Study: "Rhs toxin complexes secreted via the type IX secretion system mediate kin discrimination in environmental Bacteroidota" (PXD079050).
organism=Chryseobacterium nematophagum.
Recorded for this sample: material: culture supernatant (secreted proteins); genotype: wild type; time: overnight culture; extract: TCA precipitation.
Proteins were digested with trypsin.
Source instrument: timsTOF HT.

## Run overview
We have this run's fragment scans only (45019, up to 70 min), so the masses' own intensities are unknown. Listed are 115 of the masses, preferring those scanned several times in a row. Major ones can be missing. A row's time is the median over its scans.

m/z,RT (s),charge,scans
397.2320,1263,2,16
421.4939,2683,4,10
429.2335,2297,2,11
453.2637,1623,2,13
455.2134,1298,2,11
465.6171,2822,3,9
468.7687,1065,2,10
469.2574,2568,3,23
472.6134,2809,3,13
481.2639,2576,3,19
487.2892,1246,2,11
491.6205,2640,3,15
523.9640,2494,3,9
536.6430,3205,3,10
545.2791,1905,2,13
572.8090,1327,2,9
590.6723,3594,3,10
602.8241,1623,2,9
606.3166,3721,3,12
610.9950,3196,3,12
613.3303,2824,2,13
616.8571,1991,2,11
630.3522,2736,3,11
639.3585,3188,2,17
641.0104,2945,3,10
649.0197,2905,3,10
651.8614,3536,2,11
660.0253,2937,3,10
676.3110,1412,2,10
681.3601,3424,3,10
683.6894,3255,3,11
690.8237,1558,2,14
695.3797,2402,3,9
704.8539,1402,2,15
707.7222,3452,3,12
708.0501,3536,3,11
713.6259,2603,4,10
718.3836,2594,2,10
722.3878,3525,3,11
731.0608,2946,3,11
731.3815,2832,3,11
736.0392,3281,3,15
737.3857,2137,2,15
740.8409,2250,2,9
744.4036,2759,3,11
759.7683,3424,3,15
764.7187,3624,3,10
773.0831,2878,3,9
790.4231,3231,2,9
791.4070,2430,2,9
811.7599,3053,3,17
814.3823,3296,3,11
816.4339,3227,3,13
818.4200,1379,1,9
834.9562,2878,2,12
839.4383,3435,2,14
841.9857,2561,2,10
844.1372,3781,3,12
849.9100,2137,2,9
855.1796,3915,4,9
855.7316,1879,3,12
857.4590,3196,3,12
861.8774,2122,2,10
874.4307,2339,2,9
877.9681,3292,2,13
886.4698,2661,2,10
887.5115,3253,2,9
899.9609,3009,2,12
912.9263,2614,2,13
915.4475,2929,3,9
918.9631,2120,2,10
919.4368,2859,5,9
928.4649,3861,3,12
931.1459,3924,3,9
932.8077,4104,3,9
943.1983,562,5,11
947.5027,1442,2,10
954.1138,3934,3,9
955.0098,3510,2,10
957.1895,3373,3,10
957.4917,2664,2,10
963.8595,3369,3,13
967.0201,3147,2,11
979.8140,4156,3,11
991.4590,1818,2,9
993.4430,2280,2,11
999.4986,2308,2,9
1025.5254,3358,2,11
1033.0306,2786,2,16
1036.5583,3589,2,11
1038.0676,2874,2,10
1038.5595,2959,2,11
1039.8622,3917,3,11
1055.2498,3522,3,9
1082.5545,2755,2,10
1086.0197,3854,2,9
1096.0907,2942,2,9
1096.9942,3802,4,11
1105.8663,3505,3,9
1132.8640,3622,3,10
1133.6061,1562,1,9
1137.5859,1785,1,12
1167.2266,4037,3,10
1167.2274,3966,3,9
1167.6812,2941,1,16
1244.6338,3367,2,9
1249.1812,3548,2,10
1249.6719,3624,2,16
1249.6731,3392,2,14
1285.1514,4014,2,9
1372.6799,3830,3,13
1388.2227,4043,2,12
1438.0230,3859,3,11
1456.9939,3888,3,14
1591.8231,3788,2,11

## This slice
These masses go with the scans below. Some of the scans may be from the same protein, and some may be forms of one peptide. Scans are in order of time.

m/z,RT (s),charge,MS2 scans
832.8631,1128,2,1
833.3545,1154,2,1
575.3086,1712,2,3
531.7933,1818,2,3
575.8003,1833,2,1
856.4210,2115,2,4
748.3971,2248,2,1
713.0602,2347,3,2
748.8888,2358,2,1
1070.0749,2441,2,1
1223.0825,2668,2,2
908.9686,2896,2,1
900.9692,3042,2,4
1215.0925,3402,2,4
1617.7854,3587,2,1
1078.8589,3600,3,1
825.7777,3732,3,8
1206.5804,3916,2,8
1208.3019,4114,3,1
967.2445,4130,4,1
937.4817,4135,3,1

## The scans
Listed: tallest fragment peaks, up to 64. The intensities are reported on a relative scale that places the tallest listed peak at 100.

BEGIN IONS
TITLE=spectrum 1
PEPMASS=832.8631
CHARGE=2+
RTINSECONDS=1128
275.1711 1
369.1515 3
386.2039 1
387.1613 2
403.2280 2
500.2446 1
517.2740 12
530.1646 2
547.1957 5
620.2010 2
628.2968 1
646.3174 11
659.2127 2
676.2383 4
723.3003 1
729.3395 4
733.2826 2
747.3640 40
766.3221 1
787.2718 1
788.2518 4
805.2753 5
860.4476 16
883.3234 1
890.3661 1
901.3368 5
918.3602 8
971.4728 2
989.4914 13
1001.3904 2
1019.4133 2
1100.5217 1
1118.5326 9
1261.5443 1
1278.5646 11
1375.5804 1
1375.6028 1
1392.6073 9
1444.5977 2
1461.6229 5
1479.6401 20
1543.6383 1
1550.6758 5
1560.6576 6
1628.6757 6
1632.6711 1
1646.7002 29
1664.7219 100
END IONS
Assigned peaks: y2 275.1711 | b4-H2O 369.1515 | y3-NH3 386.2039 | b4 387.1613 | y3 403.2280 | y4-NH3 500.2446 | y4 517.2740 | b5-NH3 530.1646 | b5 547.1957 | y5 646.3174 | b6-NH3 659.2127 | b6 676.2383 | y6 747.3640 | b7-H2O 787.2718 | b7-NH3 788.2518 | b7 805.2753 | y7 860.4476 | a8 890.3661 | b8-NH3 901.3368 | b8 918.3602 | y8-H2O 971.4728 | y8 989.4914 | b9-H2O 1001.3904 | b9 1019.4133 | y9-H2O 1100.5217 | y9 1118.5326 | y10-NH3 1261.5443 | y10 1278.5646 | y11-NH3 1375.5804 | y11 1392.6073 | y12-H2O 1461.6229 | y12 1479.6401 | y13 1550.6758 | p 1664.7219
Rank 1: NASNC[+57.0215]EEITENQQK
Certainty: 0.99
Protein: Thiol-activated cytolysin (D1631_06400, A0A3M7L8Z7)

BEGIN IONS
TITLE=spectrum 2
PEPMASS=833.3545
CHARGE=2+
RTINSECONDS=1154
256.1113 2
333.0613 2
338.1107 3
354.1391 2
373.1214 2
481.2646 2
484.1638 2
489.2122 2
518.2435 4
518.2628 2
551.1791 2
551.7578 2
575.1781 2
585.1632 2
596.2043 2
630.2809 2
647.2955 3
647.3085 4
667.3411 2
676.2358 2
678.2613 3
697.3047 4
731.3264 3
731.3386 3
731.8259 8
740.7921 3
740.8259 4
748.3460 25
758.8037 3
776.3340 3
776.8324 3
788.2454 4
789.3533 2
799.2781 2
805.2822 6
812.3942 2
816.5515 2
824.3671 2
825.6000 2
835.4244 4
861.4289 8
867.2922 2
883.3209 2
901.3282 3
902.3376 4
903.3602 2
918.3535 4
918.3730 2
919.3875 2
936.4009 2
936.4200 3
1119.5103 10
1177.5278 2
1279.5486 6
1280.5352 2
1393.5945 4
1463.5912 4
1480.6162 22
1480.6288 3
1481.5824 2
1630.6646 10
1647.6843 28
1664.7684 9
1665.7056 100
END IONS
Assigned peaks: y4 518.2628 | y9-NH3++ 551.7578 | y5-NH3 630.2809 | y5 647.2955 | b6 676.2358 | y11++ 697.3047 | y6-NH3 731.3264 | y12++ 740.8259 | y6 748.3460 | y13++ 776.3340 | y13++ M+1 776.8324 | b7-NH3 788.2454 | b7 805.2822 | y7 861.4289 | b8-NH3 901.3282 | b8 918.3535 | y9 1119.5103 | y10 1279.5486 | y11 1393.5945 | y12-NH3 1463.5912 | y12 1480.6162 | p 1665.7056
Rank 1: NASNC[+57.0215]EEITENQQ[+0.9840]K
Certainty: 0.45
Could also be: NASNC[+57.0215]EEITENQ[+0.9840]QK (0.35); NASNC[+57.0215]EEITEN[+0.9840]QQK (0.15)
Protein: Thiol-activated cytolysin (D1631_06400, A0A3M7L8Z7)

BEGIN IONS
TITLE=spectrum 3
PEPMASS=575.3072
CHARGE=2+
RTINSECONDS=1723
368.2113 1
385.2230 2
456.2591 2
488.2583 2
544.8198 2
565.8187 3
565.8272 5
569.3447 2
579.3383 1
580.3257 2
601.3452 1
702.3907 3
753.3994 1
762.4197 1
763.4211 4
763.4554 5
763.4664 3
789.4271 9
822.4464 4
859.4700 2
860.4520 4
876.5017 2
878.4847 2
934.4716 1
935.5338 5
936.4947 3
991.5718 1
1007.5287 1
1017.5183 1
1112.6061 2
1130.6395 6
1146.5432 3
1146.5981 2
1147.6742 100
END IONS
Assigned peaks: y4 488.2583 | y5 601.3452 | y6 702.3907 | y7 789.4271 | y8 860.4520 | y9 1007.5287
Rank 1: AAFASTLQNAR
Certainty: 0.90
Protein: Thiol-activated cytolysin (D1631_06400, A0A3M7L8Z7)

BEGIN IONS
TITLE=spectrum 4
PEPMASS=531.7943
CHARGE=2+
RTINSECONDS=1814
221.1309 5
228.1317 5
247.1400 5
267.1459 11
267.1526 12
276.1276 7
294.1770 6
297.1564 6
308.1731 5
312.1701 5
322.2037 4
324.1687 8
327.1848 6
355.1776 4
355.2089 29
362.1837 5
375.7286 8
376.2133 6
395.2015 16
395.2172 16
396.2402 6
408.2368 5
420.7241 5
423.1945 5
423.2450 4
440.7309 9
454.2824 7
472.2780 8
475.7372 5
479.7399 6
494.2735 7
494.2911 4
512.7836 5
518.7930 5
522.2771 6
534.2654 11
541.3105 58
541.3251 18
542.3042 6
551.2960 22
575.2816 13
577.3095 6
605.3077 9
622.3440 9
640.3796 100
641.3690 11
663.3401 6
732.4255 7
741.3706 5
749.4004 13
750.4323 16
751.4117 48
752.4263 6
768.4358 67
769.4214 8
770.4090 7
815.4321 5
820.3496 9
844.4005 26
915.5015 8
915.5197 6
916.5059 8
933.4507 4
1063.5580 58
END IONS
Assigned peaks: a2 267.1459 | int. VHA 308.1731 | int. SVH 324.1687 | y3 355.2089 | y7-NH3++ 376.2133 | a3 395.2015 | b3 423.1945 | y4 454.2824 | a4 494.2735 | b4 522.2771 | y5 541.3105 | y6 640.3796 | y7-H2O 750.4323 | y7-NH3 751.4117 | y7 768.4358 | y8 915.5015 | y8 M+1 916.5059
Rank 1: FFQVSVHAK
Certainty: 0.99
Protein: Thiol-activated cytolysin (D1631_06400, A0A3M7L8Z7)

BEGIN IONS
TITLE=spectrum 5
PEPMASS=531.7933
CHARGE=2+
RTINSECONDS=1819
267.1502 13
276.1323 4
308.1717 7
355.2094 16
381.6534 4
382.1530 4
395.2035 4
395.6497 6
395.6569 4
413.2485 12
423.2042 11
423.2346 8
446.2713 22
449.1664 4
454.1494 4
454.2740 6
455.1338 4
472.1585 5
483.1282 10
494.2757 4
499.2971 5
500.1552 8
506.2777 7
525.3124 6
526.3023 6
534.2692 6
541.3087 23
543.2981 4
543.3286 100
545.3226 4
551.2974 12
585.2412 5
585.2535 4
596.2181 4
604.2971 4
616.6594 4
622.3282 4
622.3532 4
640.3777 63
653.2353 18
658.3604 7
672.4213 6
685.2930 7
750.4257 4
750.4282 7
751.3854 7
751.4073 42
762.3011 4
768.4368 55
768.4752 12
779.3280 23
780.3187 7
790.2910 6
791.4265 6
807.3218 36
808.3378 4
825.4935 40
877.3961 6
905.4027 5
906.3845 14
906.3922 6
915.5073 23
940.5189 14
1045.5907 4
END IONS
Same precursor as scan 4 and at about the same time. Shared peaks include that scan's b3, y3, y4, y5, y6, y7 and y8.
Assigned peaks: a2 267.1502 | int. VHA 308.1717 | y3 355.2094 | a3 395.2035 | b3 423.2042 | int. VSVH 423.2346 | y4 454.2740 | y5 541.3087 | y6 640.3777 | y7-H2O 750.4257 | y7-NH3 751.4073 | y7 768.4368 | y8 915.5073
Rank 1: FFQVSVHAK
Certainty: 0.99
Protein: Thiol-activated cytolysin (D1631_06400, A0A3M7L8Z7)
Apparently also in the isolation window: C[+57.0215]DSHLGHVFEDGPKPTGLR, charge 4, m/z 531.26; its peaks: y4 446.2713 | b4 500.1552 | y5 543.3286 | y7 768.4752 | b7 807.3218 | y8 825.4935 | b8 906.3922 | y9 940.5189

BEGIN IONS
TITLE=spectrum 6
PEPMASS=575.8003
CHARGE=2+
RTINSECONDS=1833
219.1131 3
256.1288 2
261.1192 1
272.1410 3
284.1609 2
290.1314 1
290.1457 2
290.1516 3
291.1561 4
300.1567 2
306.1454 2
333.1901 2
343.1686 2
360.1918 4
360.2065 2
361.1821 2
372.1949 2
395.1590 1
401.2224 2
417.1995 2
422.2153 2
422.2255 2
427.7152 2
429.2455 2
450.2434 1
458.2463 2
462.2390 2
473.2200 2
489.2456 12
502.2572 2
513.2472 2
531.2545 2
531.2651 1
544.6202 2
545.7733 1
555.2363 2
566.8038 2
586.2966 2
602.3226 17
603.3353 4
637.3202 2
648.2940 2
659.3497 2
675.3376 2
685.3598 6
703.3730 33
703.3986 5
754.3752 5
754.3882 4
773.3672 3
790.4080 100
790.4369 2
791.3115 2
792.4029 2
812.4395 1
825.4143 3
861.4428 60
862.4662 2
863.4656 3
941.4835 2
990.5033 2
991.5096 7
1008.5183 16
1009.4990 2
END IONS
Compared with scan 3, this peptide measures about 0.99 Da heavier. Moved by the same mass: that scan's y4 to 489.2456, y5 to 602.3226, y6 to 703.3730, y7 to 790.4080, y8 to 861.4428.
Assigned peaks: int. AF 219.1131 | b3-H2O 272.1410 | b3 290.1516 | int. FAS 306.1454 | a4 333.1901 | y3-NH3 343.1686 | y3 360.1918 | b4 361.1821 | y8-H2O++ 422.2153 | y4 489.2456 | b6-H2O 531.2545 | y10-H2O++ 531.2651 | y5 602.3226 | y6-H2O 685.3598 | y6 703.3730 | y7-NH3 773.3672 | y7 790.4080 | y8 861.4428 | y9-H2O 990.5033 | y9 1008.5183
Rank 1: AAFASTLQ[+0.9840]NAR
Certainty: 0.95
Protein: Thiol-activated cytolysin (D1631_06400, A0A3M7L8Z7)

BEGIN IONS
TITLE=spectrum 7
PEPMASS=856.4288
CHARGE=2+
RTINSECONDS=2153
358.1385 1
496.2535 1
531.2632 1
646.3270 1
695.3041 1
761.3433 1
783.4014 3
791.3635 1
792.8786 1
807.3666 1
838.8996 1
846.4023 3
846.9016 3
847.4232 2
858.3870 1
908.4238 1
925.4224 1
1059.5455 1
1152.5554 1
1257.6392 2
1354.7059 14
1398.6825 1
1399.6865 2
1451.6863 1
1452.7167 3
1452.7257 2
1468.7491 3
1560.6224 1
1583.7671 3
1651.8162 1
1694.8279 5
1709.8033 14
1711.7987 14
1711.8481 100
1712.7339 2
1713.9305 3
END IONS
Assigned peaks: b3 358.1385 | y4 496.2535 | y7 783.4014 | p-H2O++ 847.4232 | y9 1059.5455 | y11 1257.6392 | y12 1354.7059 | y13 1468.7491 | y14 1583.7671
Rank 1: QDNPPTYISTVTYGR
Certainty: 0.90
Protein: Thiol-activated cytolysin (D1631_06400, A0A3M7L8Z7)

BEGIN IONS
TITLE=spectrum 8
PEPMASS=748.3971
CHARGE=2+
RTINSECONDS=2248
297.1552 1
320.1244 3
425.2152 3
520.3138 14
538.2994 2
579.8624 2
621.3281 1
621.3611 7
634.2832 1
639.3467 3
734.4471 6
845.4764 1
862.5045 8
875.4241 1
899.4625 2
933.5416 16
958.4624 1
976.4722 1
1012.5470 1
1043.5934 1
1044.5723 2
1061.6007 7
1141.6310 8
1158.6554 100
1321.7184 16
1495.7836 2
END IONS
Assigned peaks: int. PQA 297.1552 | b3-H2O 320.1244 | int. PQAQ 425.2152 | y4 520.3138 | int. PQAQL 538.2994 | y5 621.3611 | b6 634.2832 | int. PQAQLT 639.3467 | y6 734.4471 | y7-NH3 845.4764 | y7 862.5045 | b8 875.4241 | y8 933.5416 | b9-H2O 958.4624 | b9 976.4722 | y9-H2O 1043.5934 | y9-NH3 1044.5723 | y9 1061.6007 | y10-NH3 1141.6310 | y10 1158.6554 | y11 1321.7184 | p 1495.7836
Rank 1: SSYPQAQLTPYIK
Certainty: 0.99
Protein: Thiol-activated cytolysin (D1631_06400, A0A3M7L8Z7)

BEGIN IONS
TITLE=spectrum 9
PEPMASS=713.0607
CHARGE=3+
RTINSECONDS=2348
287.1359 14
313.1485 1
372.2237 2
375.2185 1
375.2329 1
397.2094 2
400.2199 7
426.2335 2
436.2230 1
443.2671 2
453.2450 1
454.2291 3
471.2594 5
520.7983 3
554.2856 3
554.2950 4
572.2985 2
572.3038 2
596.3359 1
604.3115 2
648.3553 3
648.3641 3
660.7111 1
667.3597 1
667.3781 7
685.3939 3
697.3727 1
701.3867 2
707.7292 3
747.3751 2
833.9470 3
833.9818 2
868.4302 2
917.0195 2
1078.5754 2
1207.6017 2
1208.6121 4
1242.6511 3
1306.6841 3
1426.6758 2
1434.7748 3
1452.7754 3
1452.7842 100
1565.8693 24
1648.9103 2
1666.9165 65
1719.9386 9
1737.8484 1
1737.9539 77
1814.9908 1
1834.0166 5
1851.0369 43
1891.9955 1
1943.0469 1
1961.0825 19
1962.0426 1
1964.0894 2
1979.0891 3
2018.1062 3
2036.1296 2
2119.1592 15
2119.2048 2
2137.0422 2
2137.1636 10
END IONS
Assigned peaks: b3 287.1359 | a4 372.2237 | b4 400.2199 | b5-H2O 453.2450 | b5-NH3 454.2291 | b5 471.2594 | y9++ 520.7983 | b6-H2O 554.2950 | b6 572.3038 | b7-H2O 667.3781 | b7 685.3939 | y17-H2O++ 917.0195 | b12-NH3 1208.6121 | y11 1242.6511 | y13-H2O 1434.7748 | y13 1452.7842 | y14 1565.8693 | y15-H2O 1648.9103 | y15 1666.9165 | y16-H2O 1719.9386 | y16 1737.9539 | y17-NH3 1834.0166 | y17 1851.0369 | b18 1891.9955 | y18-H2O 1961.0825 | y18 1979.0891 | y19-H2O 2018.1062 | y19 2036.1296 | p 2137.1636
Rank 1: TGQLATIPISDQGRNPIEVK
Certainty: 0.50
Could also be: TGQIATIPISDQGRNPIEVK (0.50)
Protein: Thiol-activated cytolysin (D1631_06400, A0A3M7L8Z7)

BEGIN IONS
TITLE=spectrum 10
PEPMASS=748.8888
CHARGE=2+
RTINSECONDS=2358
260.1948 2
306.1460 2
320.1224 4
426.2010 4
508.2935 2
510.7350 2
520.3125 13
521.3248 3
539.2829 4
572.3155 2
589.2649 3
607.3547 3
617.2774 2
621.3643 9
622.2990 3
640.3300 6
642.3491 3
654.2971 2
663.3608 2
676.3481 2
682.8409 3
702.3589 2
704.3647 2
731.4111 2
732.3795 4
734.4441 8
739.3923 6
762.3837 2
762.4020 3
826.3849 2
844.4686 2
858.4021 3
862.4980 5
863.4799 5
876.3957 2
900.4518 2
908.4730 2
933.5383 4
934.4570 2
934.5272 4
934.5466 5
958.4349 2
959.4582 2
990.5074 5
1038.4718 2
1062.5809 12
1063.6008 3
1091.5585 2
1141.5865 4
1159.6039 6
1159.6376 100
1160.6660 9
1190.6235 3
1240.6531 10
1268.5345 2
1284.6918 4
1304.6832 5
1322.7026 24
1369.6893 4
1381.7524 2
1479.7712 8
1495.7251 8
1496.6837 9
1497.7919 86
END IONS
Compared with scan 8, this peptide measures about 0.98 Da heavier. The peaks in common include that scan's y4, y5, y6, y7 and y8. Moved by the same mass: that scan's b8 to 876.3957, y9 to 1062.5809, y10 to 1159.6376, y11 to 1322.7026.
Assigned peaks: y2 260.1948 | b3-H2O 320.1224 | int. PQ[+0.9840]AQ 426.2010 | y4 520.3125 | int. PQ[+0.9840]AQL 539.2829 | y5 621.3643 | int. PQ[+0.9840]AQLT 640.3300 | y6 734.4441 | b8-H2O 858.4021 | y7 862.4980 | b8 876.3957 | y8 933.5383 | y8 M+1 934.5466 | b9-H2O 959.4582 | y9 1062.5809 | y10 1159.6376 | y11-H2O 1304.6832 | y11 1322.7026
Rank 1: SSYPQ[+0.9840]AQLTPYIK
Certainty: 0.85
Could also be: SSYPQAQ[+0.9840]LTPYIK (0.15)
Protein: Thiol-activated cytolysin (D1631_06400, A0A3M7L8Z7)

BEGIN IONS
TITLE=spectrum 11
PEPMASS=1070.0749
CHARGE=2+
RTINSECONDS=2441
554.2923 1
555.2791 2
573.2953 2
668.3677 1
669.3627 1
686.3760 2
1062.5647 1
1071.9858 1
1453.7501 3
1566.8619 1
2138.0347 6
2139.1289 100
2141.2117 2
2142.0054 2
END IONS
Assigned peaks: b6-H2O 555.2791 | b6 573.2953 | b7-H2O 668.3677 | b7 686.3760 | y13 1453.7501 | y14 1566.8619 | p 2139.1289
Rank 1: TGQ[+0.9840]LATIPISDQ[+0.9840]GRNPIEVK
Certainty: 0.25
Could also be: TGQ[+0.9840]LATIPISDQGRN[+0.9840]PIEVK (0.15); TGQ[+0.9840]IATIPISDQ[+0.9840]GRNPIEVK (0.05)
Protein: Thiol-activated cytolysin (D1631_06400, A0A3M7L8Z7), if the peptide is right

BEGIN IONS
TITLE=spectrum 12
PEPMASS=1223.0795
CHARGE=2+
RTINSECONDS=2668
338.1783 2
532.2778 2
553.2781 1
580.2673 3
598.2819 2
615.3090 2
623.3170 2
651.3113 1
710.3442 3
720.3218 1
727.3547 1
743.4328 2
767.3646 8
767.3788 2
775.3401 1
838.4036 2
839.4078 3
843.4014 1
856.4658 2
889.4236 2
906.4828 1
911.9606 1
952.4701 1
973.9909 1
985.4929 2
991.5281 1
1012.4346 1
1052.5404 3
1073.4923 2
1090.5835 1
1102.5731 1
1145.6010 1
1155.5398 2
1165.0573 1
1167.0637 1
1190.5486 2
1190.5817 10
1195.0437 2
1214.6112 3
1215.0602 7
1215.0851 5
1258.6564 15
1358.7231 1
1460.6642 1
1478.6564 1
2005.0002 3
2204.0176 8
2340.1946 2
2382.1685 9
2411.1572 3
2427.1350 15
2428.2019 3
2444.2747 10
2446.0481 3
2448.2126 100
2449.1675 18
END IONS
Assigned peaks: b4-H2O 338.1783 | b7-NH3 598.2819 | b7 615.3090 | y5 623.3170 | y6 710.3442 | y7 767.3646 | y8 838.4036 | b11 985.4929 | y10 1052.5404 | y14 1460.6642 | y23 2204.0176
Rank 1: QLGGSATAGLESSM[+15.9949]STLAGSFDSVR
Certainty: 0.90
Protein: Thiol-activated cytolysin (D1631_06400, A0A3M7L8Z7)

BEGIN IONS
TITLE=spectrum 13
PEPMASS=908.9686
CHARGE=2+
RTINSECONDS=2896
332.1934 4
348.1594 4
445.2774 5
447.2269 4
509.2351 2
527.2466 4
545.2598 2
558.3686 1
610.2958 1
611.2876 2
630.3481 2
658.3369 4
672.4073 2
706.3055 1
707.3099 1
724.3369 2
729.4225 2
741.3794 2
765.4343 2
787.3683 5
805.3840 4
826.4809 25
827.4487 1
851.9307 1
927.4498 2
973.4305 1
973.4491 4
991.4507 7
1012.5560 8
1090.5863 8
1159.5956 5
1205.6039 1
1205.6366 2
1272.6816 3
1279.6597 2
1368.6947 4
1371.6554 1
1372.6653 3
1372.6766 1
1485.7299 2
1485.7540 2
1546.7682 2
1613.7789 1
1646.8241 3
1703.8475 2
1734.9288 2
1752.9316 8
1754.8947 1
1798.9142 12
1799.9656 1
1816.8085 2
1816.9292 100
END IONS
Assigned peaks: y3 332.1934 | y4 445.2774 | b6-H2O 527.2466 | b6 545.2598 | y5 558.3686 | a7 630.3481 | b7 658.3369 | y6 672.4073 | y7 729.4225 | b8-CH4SO 741.3794 | b8-H2O 787.3683 | b8 805.3840 | y8 826.4809 | b9-H2O 973.4491 | b9 991.4507 | y9 1012.5560 | y10 1159.5956 | y11 1272.6816 | b13 1372.6653 | b14 1485.7299 | b15 1613.7789 | y15 1646.8241 | y16 1703.8475 | p 1816.9292
Rank 1: LGTGSELM[+15.9949]WPGNIIQGK
Certainty: 0.99
Protein: Thiol-activated cytolysin (D1631_06400, A0A3M7L8Z7)
Apparently also in the isolation window: TM[+15.9949]VVYNPDITNYIVR, charge 2, m/z 907.46; its peaks: b3 348.1594 | b4 447.2269 | b5 610.2958 | b6 724.3369 | y9 1090.5863

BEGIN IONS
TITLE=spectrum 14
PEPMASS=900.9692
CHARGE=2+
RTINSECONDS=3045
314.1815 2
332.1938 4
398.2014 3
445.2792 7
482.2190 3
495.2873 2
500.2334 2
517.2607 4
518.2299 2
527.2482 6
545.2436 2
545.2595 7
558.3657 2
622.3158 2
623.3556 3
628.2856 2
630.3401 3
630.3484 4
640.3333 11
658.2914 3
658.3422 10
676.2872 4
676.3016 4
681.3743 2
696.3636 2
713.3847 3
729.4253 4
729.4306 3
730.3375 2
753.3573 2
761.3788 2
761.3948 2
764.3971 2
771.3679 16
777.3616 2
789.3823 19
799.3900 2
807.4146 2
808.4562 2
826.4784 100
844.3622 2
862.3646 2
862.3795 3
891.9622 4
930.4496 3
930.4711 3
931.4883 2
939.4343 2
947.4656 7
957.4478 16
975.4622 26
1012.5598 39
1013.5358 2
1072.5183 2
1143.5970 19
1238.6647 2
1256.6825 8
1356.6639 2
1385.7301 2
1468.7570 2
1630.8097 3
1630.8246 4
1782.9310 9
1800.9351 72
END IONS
Compared with scan 13, the neutral mass is about 16.00 Da lighter. Shared peaks include scan 13's b6, b7, y3, y4, y5, y7, y8 and y9. Shifted by that mass: that scan's b8 to 789.3823, b9 to 975.4622, b13 to 1356.6639, y10 to 1143.5970, y11 to 1256.6825.
Assigned peaks: y3-H2O 314.1815 | y3 332.1938 | b5-H2O 398.2014 | y4 445.2792 | a6 517.2607 | b6-H2O 527.2482 | b6 545.2595 | y5 558.3657 | int. PGNIIQ 623.3556 | a7 630.3484 | b7-H2O 640.3333 | b7 658.3422 | y7 729.4253 | b8-H2O 771.3679 | b8 789.3823 | y15-NH3++ 807.4146 | y8 826.4784 | p-H2O++ 891.9622 | a9 947.4656 | b9-H2O 957.4478 | b9 975.4622 | y9 1012.5598 | b10 1072.5183 | y10 1143.5970 | y11 1256.6825 | b13 1356.6639 | y12 1385.7301 | y15 1630.8246 | p 1800.9351
Rank 1: LGTGSELMWPGNIIQGK
Certainty: 0.99
Protein: Thiol-activated cytolysin (D1631_06400, A0A3M7L8Z7)

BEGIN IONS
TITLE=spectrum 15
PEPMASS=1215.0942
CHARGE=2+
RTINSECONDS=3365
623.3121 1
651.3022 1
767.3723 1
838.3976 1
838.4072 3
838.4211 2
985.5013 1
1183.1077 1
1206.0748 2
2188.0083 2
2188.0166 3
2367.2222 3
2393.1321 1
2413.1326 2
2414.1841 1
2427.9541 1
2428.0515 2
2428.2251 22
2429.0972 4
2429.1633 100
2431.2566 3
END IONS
Assigned peaks: y5 623.3121 | y7 767.3723 | y8 838.4072 | b11 985.5013 | p-H2O++ 1206.0748 | y23 2188.0166 | p 2429.1633
Rank 1: QLGGSATAGLESSMSTLAGSFDSVR
Certainty: 0.40
Could also be: QLGGSATAGLEASM[+15.9949]STLAGSFDSVR (0.15)
Protein: Thiol-activated cytolysin (D1631_06400, A0A3M7L8Z7), if the peptide is right

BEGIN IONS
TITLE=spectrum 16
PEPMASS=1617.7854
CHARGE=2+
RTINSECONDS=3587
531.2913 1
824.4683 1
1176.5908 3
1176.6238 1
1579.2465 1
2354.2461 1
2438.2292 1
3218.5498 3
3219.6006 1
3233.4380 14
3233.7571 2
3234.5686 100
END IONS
Assigned peaks: y4 531.2913 | b8 824.4683 | y10 1176.5908 | p 3234.5686
Rank 1: VQNALGQIINSYYDSGTSFPANYSIDIQR
Certainty: 0.60
Protein: Thiol-activated cytolysin (D1631_06400, A0A3M7L8Z7), if the peptide is right

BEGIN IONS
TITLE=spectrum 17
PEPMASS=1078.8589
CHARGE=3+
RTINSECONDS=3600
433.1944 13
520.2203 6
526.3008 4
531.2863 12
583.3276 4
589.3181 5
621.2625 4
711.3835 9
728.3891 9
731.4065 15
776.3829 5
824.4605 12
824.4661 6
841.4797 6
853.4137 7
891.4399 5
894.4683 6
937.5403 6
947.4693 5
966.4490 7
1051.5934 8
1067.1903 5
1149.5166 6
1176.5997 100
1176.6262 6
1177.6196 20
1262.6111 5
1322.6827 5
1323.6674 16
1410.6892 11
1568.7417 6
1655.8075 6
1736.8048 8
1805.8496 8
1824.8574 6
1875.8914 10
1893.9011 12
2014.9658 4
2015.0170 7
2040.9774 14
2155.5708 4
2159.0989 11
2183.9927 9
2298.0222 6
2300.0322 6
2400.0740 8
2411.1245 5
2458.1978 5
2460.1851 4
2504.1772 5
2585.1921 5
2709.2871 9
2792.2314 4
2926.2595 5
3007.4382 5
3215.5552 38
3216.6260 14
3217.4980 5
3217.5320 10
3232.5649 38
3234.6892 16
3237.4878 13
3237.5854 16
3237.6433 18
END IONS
Assigned peaks: b5 526.3008 | y4 531.2863 | b6 583.3276 | b7 711.3835 | y6 731.4065 | y14-NH3++ 776.3829 | b8 824.4605 | y7 894.4683 | b9 937.5403 | b10 1051.5934 | y20++ 1149.5166 | y10 1176.5997 | y22++ 1262.6111 | y11 1323.6674 | y12 1410.6892 | y14 1568.7417 | y15 1655.8075 | b17 1824.8574 | b18-H2O 1893.9011 | b19-H2O 2040.9774 | y19 2183.9927 | y20 2298.0222 | y21 2411.1245 | b23 2504.1772 | y24 2709.2871 | y27 3007.4382
Rank 1: VQNALGQIINSYYDSGTSFPANYSIDIQR
Certainty: 0.99
Protein: Thiol-activated cytolysin (D1631_06400, A0A3M7L8Z7)

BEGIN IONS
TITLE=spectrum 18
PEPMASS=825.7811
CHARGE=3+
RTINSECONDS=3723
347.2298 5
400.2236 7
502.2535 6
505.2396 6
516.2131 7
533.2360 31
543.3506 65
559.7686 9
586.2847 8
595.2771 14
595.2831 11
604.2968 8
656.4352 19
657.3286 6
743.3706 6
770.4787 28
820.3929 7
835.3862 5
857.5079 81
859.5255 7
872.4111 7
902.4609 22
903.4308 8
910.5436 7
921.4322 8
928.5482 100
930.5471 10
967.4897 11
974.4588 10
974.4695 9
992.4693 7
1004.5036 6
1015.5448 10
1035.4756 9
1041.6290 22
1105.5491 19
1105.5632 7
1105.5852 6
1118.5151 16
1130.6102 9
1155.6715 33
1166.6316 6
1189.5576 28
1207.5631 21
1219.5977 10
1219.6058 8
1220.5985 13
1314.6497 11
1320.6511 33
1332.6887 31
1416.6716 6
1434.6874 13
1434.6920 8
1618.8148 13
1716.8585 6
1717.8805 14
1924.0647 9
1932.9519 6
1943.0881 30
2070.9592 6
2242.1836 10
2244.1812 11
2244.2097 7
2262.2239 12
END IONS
Assigned peaks: y3 347.2298 | a5 505.2396 | b5-NH3 516.2131 | b5 533.2360 | y5 543.3506 | int. PIEYT 604.2968 | y6 656.4352 | int. PGYPIE 657.3286 | b7 743.3706 | y7 770.4787 | y8 857.5079 | b8 872.4111 | y9-H2O 910.5436 | y9 928.5482 | b9 1035.4756 | y10 1041.6290 | b10-H2O 1118.5151 | y21++ 1130.6102 | y11 1155.6715 | b11-H2O 1189.5576 | b11 1207.5631 | b12 1320.6511 | b13-H2O 1416.6716 | b13 1434.6920 | b15 1618.8148 | y18 1943.0881
Rank 1: TNPGYPIEYTAINIASNLPVTVK
Certainty: 0.99
Protein: Thiol-activated cytolysin (D1631_06400, A0A3M7L8Z7)

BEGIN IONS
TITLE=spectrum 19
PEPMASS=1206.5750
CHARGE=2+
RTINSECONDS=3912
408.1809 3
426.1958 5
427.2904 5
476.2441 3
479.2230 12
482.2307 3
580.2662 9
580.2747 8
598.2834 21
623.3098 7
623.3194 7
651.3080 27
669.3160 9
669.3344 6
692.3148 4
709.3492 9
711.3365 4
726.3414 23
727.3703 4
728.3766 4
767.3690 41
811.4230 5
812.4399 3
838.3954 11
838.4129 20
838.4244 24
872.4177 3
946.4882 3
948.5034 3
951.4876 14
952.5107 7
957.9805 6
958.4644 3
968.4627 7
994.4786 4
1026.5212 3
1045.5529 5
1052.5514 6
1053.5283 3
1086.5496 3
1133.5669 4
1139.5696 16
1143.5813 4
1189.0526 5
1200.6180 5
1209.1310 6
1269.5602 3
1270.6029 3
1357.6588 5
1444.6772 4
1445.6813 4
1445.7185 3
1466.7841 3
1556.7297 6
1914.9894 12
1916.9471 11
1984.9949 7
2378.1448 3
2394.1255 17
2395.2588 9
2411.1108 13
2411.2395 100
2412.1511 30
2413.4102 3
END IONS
Compared with scan 12, the neutral mass is about 33.01 Da lighter. Shared peaks include scan 12's y5, y7, y8 and y10.
Assigned peaks: b5-H2O 408.1809 | b5 426.1958 | y4 476.2441 | b6-H2O 479.2230 | b7-H2O 580.2747 | b7 598.2834 | y5 623.3194 | b8-H2O 651.3080 | b8 669.3160 | b9 726.3414 | y7 767.3690 | y8 838.4129 | y17++ 872.4177 | y9 951.4876 | y19++ 958.4644 | b11 968.4627 | y10 1052.5514 | y11 1139.5696 | y12 1270.6029 | y13 1357.6588 | y14 1444.6772 | y14 M+1 1445.6813 | b17-H2O 1556.7297 | p 2412.1511
Rank 1: [-17.0265]-QLGGSATAGLESSMSTLAGSFDSVR
Certainty: 0.99
Protein: Thiol-activated cytolysin (D1631_06400, A0A3M7L8Z7)

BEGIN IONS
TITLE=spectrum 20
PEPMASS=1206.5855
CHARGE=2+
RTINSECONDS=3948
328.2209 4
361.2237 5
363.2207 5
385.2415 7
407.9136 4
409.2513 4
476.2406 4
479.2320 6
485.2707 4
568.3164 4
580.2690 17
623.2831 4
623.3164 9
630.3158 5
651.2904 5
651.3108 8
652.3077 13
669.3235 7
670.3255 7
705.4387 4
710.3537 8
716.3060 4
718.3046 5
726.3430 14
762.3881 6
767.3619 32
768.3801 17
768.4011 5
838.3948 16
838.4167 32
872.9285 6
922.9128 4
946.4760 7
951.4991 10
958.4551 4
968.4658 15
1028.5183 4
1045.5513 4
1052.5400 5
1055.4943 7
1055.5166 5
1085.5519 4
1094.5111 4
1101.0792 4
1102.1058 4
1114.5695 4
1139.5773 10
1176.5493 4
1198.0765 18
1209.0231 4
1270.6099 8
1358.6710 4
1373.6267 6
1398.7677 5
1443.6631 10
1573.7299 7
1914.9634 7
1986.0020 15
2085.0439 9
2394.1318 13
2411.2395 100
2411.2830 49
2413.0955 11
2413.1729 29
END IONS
Same precursor as scan 19. Shared peaks include scan 19's y5, y7, y8, y9, y10, y11, y12 and y19++.
Assigned peaks: y3 361.2237 | y4 476.2406 | b6-H2O 479.2320 | b7-H2O 580.2690 | y5 623.3164 | b8-H2O 651.3108 | b8 669.3235 | y13-H2O++ 670.3255 | y6 710.3537 | b9 726.3430 | y7 767.3619 | y8 838.3948 | y9 951.4991 | y19++ 958.4551 | b11 968.4658 | y10 1052.5400 | b12 1055.4943 | y23++ 1094.5111 | y11 1139.5773 | p-NH3++ 1198.0765 | y12 1270.6099 | b16-H2O 1443.6631 | y15 1573.7299
Rank 1: [-17.0265]-QLGGSATAGLESSMSTLAGSFDSVR
Certainty: 0.99
Protein: Thiol-activated cytolysin (D1631_06400, A0A3M7L8Z7)

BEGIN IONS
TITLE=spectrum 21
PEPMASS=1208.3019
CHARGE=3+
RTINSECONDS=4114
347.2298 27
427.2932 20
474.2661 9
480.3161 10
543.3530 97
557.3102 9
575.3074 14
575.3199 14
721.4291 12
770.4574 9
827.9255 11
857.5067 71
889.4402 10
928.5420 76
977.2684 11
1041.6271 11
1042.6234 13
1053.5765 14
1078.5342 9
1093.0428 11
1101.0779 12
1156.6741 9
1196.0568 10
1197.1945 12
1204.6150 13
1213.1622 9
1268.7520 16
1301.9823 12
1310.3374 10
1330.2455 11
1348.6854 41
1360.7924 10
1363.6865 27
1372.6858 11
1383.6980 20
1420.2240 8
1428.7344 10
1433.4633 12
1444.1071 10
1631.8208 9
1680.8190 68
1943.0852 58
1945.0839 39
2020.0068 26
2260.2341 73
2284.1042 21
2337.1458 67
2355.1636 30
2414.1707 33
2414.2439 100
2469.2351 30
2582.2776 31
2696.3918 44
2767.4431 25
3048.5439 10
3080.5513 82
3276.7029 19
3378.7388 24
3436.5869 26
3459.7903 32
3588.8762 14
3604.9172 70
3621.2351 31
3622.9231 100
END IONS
Compared with scan 18, the neutral mass is about 1147.56 Da heavier. Recurring here: that scan's y3, y5, y8, y9, y10 and y18. Shifted by that mass: scan 18's b5 to 1680.8190 (b16 here), b8 to 2020.0068 (b19 here), b11 to 2355.1636 (b22 here), b13 to 2582.2776 (b24 here).
Assigned peaks: y3 347.2298 | b4 474.2661 | y5 543.3530 | b5-H2O 557.3102 | b5 575.3199 | y8 857.5067 | b17++ 889.4402 | y9 928.5420 | y10 1041.6271 | y10 M+1 1042.6234 | y19++ 1053.5765 | y12 1268.7520 | b13 1363.6865 | b26++ 1383.6980 | b16 1680.8190 | y18 1943.0852 | b19 2020.0068 | y21 2260.2341 | b21 2284.1042 | b22-H2O 2337.1458 | b22 2355.1636 | b24 2582.2776 | y29 3048.5439 | b29 3080.5513 | b31 3276.7029 | b33-NH3 3459.7903
Rank 1: NFIVTGAETSKTNPGYPIEYTAINIASNLPVTVK
Certainty: 0.90
Protein: Thiol-activated cytolysin (D1631_06400, A0A3M7L8Z7)

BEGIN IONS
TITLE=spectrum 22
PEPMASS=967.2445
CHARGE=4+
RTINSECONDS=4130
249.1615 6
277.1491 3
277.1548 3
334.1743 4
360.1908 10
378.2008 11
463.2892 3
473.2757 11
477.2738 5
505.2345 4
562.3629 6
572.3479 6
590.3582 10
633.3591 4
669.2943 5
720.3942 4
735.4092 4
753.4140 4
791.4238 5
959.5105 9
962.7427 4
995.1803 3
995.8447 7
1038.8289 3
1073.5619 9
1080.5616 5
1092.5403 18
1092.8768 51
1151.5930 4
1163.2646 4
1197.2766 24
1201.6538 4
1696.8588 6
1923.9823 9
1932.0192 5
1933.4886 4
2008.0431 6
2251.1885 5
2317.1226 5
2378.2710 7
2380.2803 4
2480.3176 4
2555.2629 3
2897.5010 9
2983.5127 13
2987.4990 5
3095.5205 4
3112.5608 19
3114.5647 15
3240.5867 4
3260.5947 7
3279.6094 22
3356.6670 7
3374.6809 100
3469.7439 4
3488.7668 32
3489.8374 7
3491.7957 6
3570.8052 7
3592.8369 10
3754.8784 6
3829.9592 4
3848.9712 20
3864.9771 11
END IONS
Assigned peaks: a2 249.1615 | b2 277.1548 | b3-H2O 360.1908 | b3 378.2008 | b4-H2O 473.2757 | int. YTLV 477.2738 | a5 562.3629 | b5-H2O 572.3479 | b5 590.3582 | y6 633.3591 | y7 720.3942 | b6-H2O 735.4092 | b6 753.4140 | y8 791.4238 | y10 959.5105 | p-NH3++++ 962.7427 | y28+++ 995.1803 | y11 1073.5619 | y30+++ 1092.5403 | y30+++ M+1 1092.8768 | y32+++ 1163.2646 | y12 1201.6538 | y16 1696.8588 | y21 2251.1885 | y23 2480.3176 | y28 2983.5127 | y29-NH3 3095.5205 | y29 3112.5608 | y31-H2O 3356.6670 | y31 3374.6809 | y32-H2O 3469.7439 | y33-H2O 3570.8052 | p 3864.9771
Rank 1: LYTLVYESEESATKIEQALNFAYKNPAASISASQK as its M+1 isotope
Certainty: 0.85
Protein: Thiol-activated cytolysin (D1631_06400, A0A3M7L8Z7)

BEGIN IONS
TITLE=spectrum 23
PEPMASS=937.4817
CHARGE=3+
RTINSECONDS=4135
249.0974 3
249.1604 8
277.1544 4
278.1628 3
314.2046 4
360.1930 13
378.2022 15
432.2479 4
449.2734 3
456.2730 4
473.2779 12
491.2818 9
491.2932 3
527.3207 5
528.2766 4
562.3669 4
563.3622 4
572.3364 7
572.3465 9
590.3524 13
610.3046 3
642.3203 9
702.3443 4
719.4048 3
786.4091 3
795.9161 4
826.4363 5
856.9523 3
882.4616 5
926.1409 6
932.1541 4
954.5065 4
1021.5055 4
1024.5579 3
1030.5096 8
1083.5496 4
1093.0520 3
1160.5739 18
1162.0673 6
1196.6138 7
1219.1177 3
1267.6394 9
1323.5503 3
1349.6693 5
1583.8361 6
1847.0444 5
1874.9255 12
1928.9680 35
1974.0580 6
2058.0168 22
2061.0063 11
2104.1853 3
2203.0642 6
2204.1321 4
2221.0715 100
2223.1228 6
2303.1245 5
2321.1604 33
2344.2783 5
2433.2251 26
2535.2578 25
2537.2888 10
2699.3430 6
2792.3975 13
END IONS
Assigned peaks: a2 249.1604 | b2 277.1544 | b3-H2O 360.1930 | b3 378.2022 | b4-H2O 473.2779 | b4 491.2818 | y4 528.2766 | b5-H2O 572.3465 | b5 590.3524 | y5 642.3203 | y7 826.4363 | y15++ 856.9523 | b7 882.4616 | y8 954.5065 | y9 1083.5496 | y20++ 1160.5739 | y10 1196.6138 | y22++ 1267.6394 | y14 1583.8361 | y17 1928.9680 | y18 2058.0168 | y19-H2O 2203.0642 | y19 2221.0715 | y20-NH3 2303.1245 | y21 2433.2251
Rank 1: LYTLVYESEESATKIEQALNFAYK
Certainty: 0.99
Protein: Thiol-activated cytolysin (D1631_06400, A0A3M7L8Z7)

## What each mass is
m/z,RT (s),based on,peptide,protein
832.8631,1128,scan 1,NASNC[+57.0215]EEITENQQK,Thiol-activated cytolysin (A0A3M7L8Z7)
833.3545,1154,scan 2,NASNC[+57.0215]EEITENQQ[+0.9840]K (site uncertain),Thiol-activated cytolysin (A0A3M7L8Z7)
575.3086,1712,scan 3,AAFASTLQNAR,Thiol-activated cytolysin (A0A3M7L8Z7)
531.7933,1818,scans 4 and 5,FFQVSVHAK,Thiol-activated cytolysin (A0A3M7L8Z7)
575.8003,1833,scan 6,AAFASTLQ[+0.9840]NAR,Thiol-activated cytolysin (A0A3M7L8Z7)
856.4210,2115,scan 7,QDNPPTYISTVTYGR,Thiol-activated cytolysin (A0A3M7L8Z7)
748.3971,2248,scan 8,SSYPQAQLTPYIK,Thiol-activated cytolysin (A0A3M7L8Z7)
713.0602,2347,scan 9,TGQLATIPISDQGRNPIEVK (I or L uncertain),Thiol-activated cytolysin (A0A3M7L8Z7)
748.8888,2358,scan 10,SSYPQ[+0.9840]AQLTPYIK (site uncertain),Thiol-activated cytolysin (A0A3M7L8Z7)
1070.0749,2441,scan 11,TGQ[+0.9840]LATIPISDQ[+0.9840]GRNPIEVK (only a guess),"Thiol-activated cytolysin (A0A3M7L8Z7), if the peptide is right"
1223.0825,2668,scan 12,QLGGSATAGLESSM[+15.9949]STLAGSFDSVR,Thiol-activated cytolysin (A0A3M7L8Z7)
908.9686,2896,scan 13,LGTGSELM[+15.9949]WPGNIIQGK,Thiol-activated cytolysin (A0A3M7L8Z7)
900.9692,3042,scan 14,LGTGSELMWPGNIIQGK,Thiol-activated cytolysin (A0A3M7L8Z7)
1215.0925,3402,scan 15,QLGGSATAGLESSMSTLAGSFDSVR (only a guess),"Thiol-activated cytolysin (A0A3M7L8Z7), if the peptide is right"
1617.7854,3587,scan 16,VQNALGQIINSYYDSGTSFPANYSIDIQR (uncertain),"Thiol-activated cytolysin (A0A3M7L8Z7), if the peptide is right"
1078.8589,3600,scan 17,VQNALGQIINSYYDSGTSFPANYSIDIQR,Thiol-activated cytolysin (A0A3M7L8Z7)
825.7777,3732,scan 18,TNPGYPIEYTAINIASNLPVTVK,Thiol-activated cytolysin (A0A3M7L8Z7)
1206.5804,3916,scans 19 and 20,[-17.0265]-QLGGSATAGLESSMSTLAGSFDSVR,Thiol-activated cytolysin (A0A3M7L8Z7)
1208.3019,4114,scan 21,NFIVTGAETSKTNPGYPIEYTAINIASNLPVTVK,Thiol-activated cytolysin (A0A3M7L8Z7)
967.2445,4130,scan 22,LYTLVYESEESATKIEQALNFAYKNPAASISASQK as its M+1 isotope,Thiol-activated cytolysin (A0A3M7L8Z7)
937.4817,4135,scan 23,LYTLVYESEESATKIEQALNFAYK,Thiol-activated cytolysin (A0A3M7L8Z7)

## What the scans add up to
- Scans 1, 2, 3, 4, 5, 6, 7, 8, 9, 10, 12, 13, 14, 17, 18, 19, 20, 21, 22 and 23: 13 peptides of Thiol-activated cytolysin (D1631_06400, A0A3M7L8Z7). These scans cover residues 63-76, 84-100, 104-123, 147-175, 221-229, 241-314 and 319-377 of its 537 residues. Scans 11, 15 and 16 may belong here too.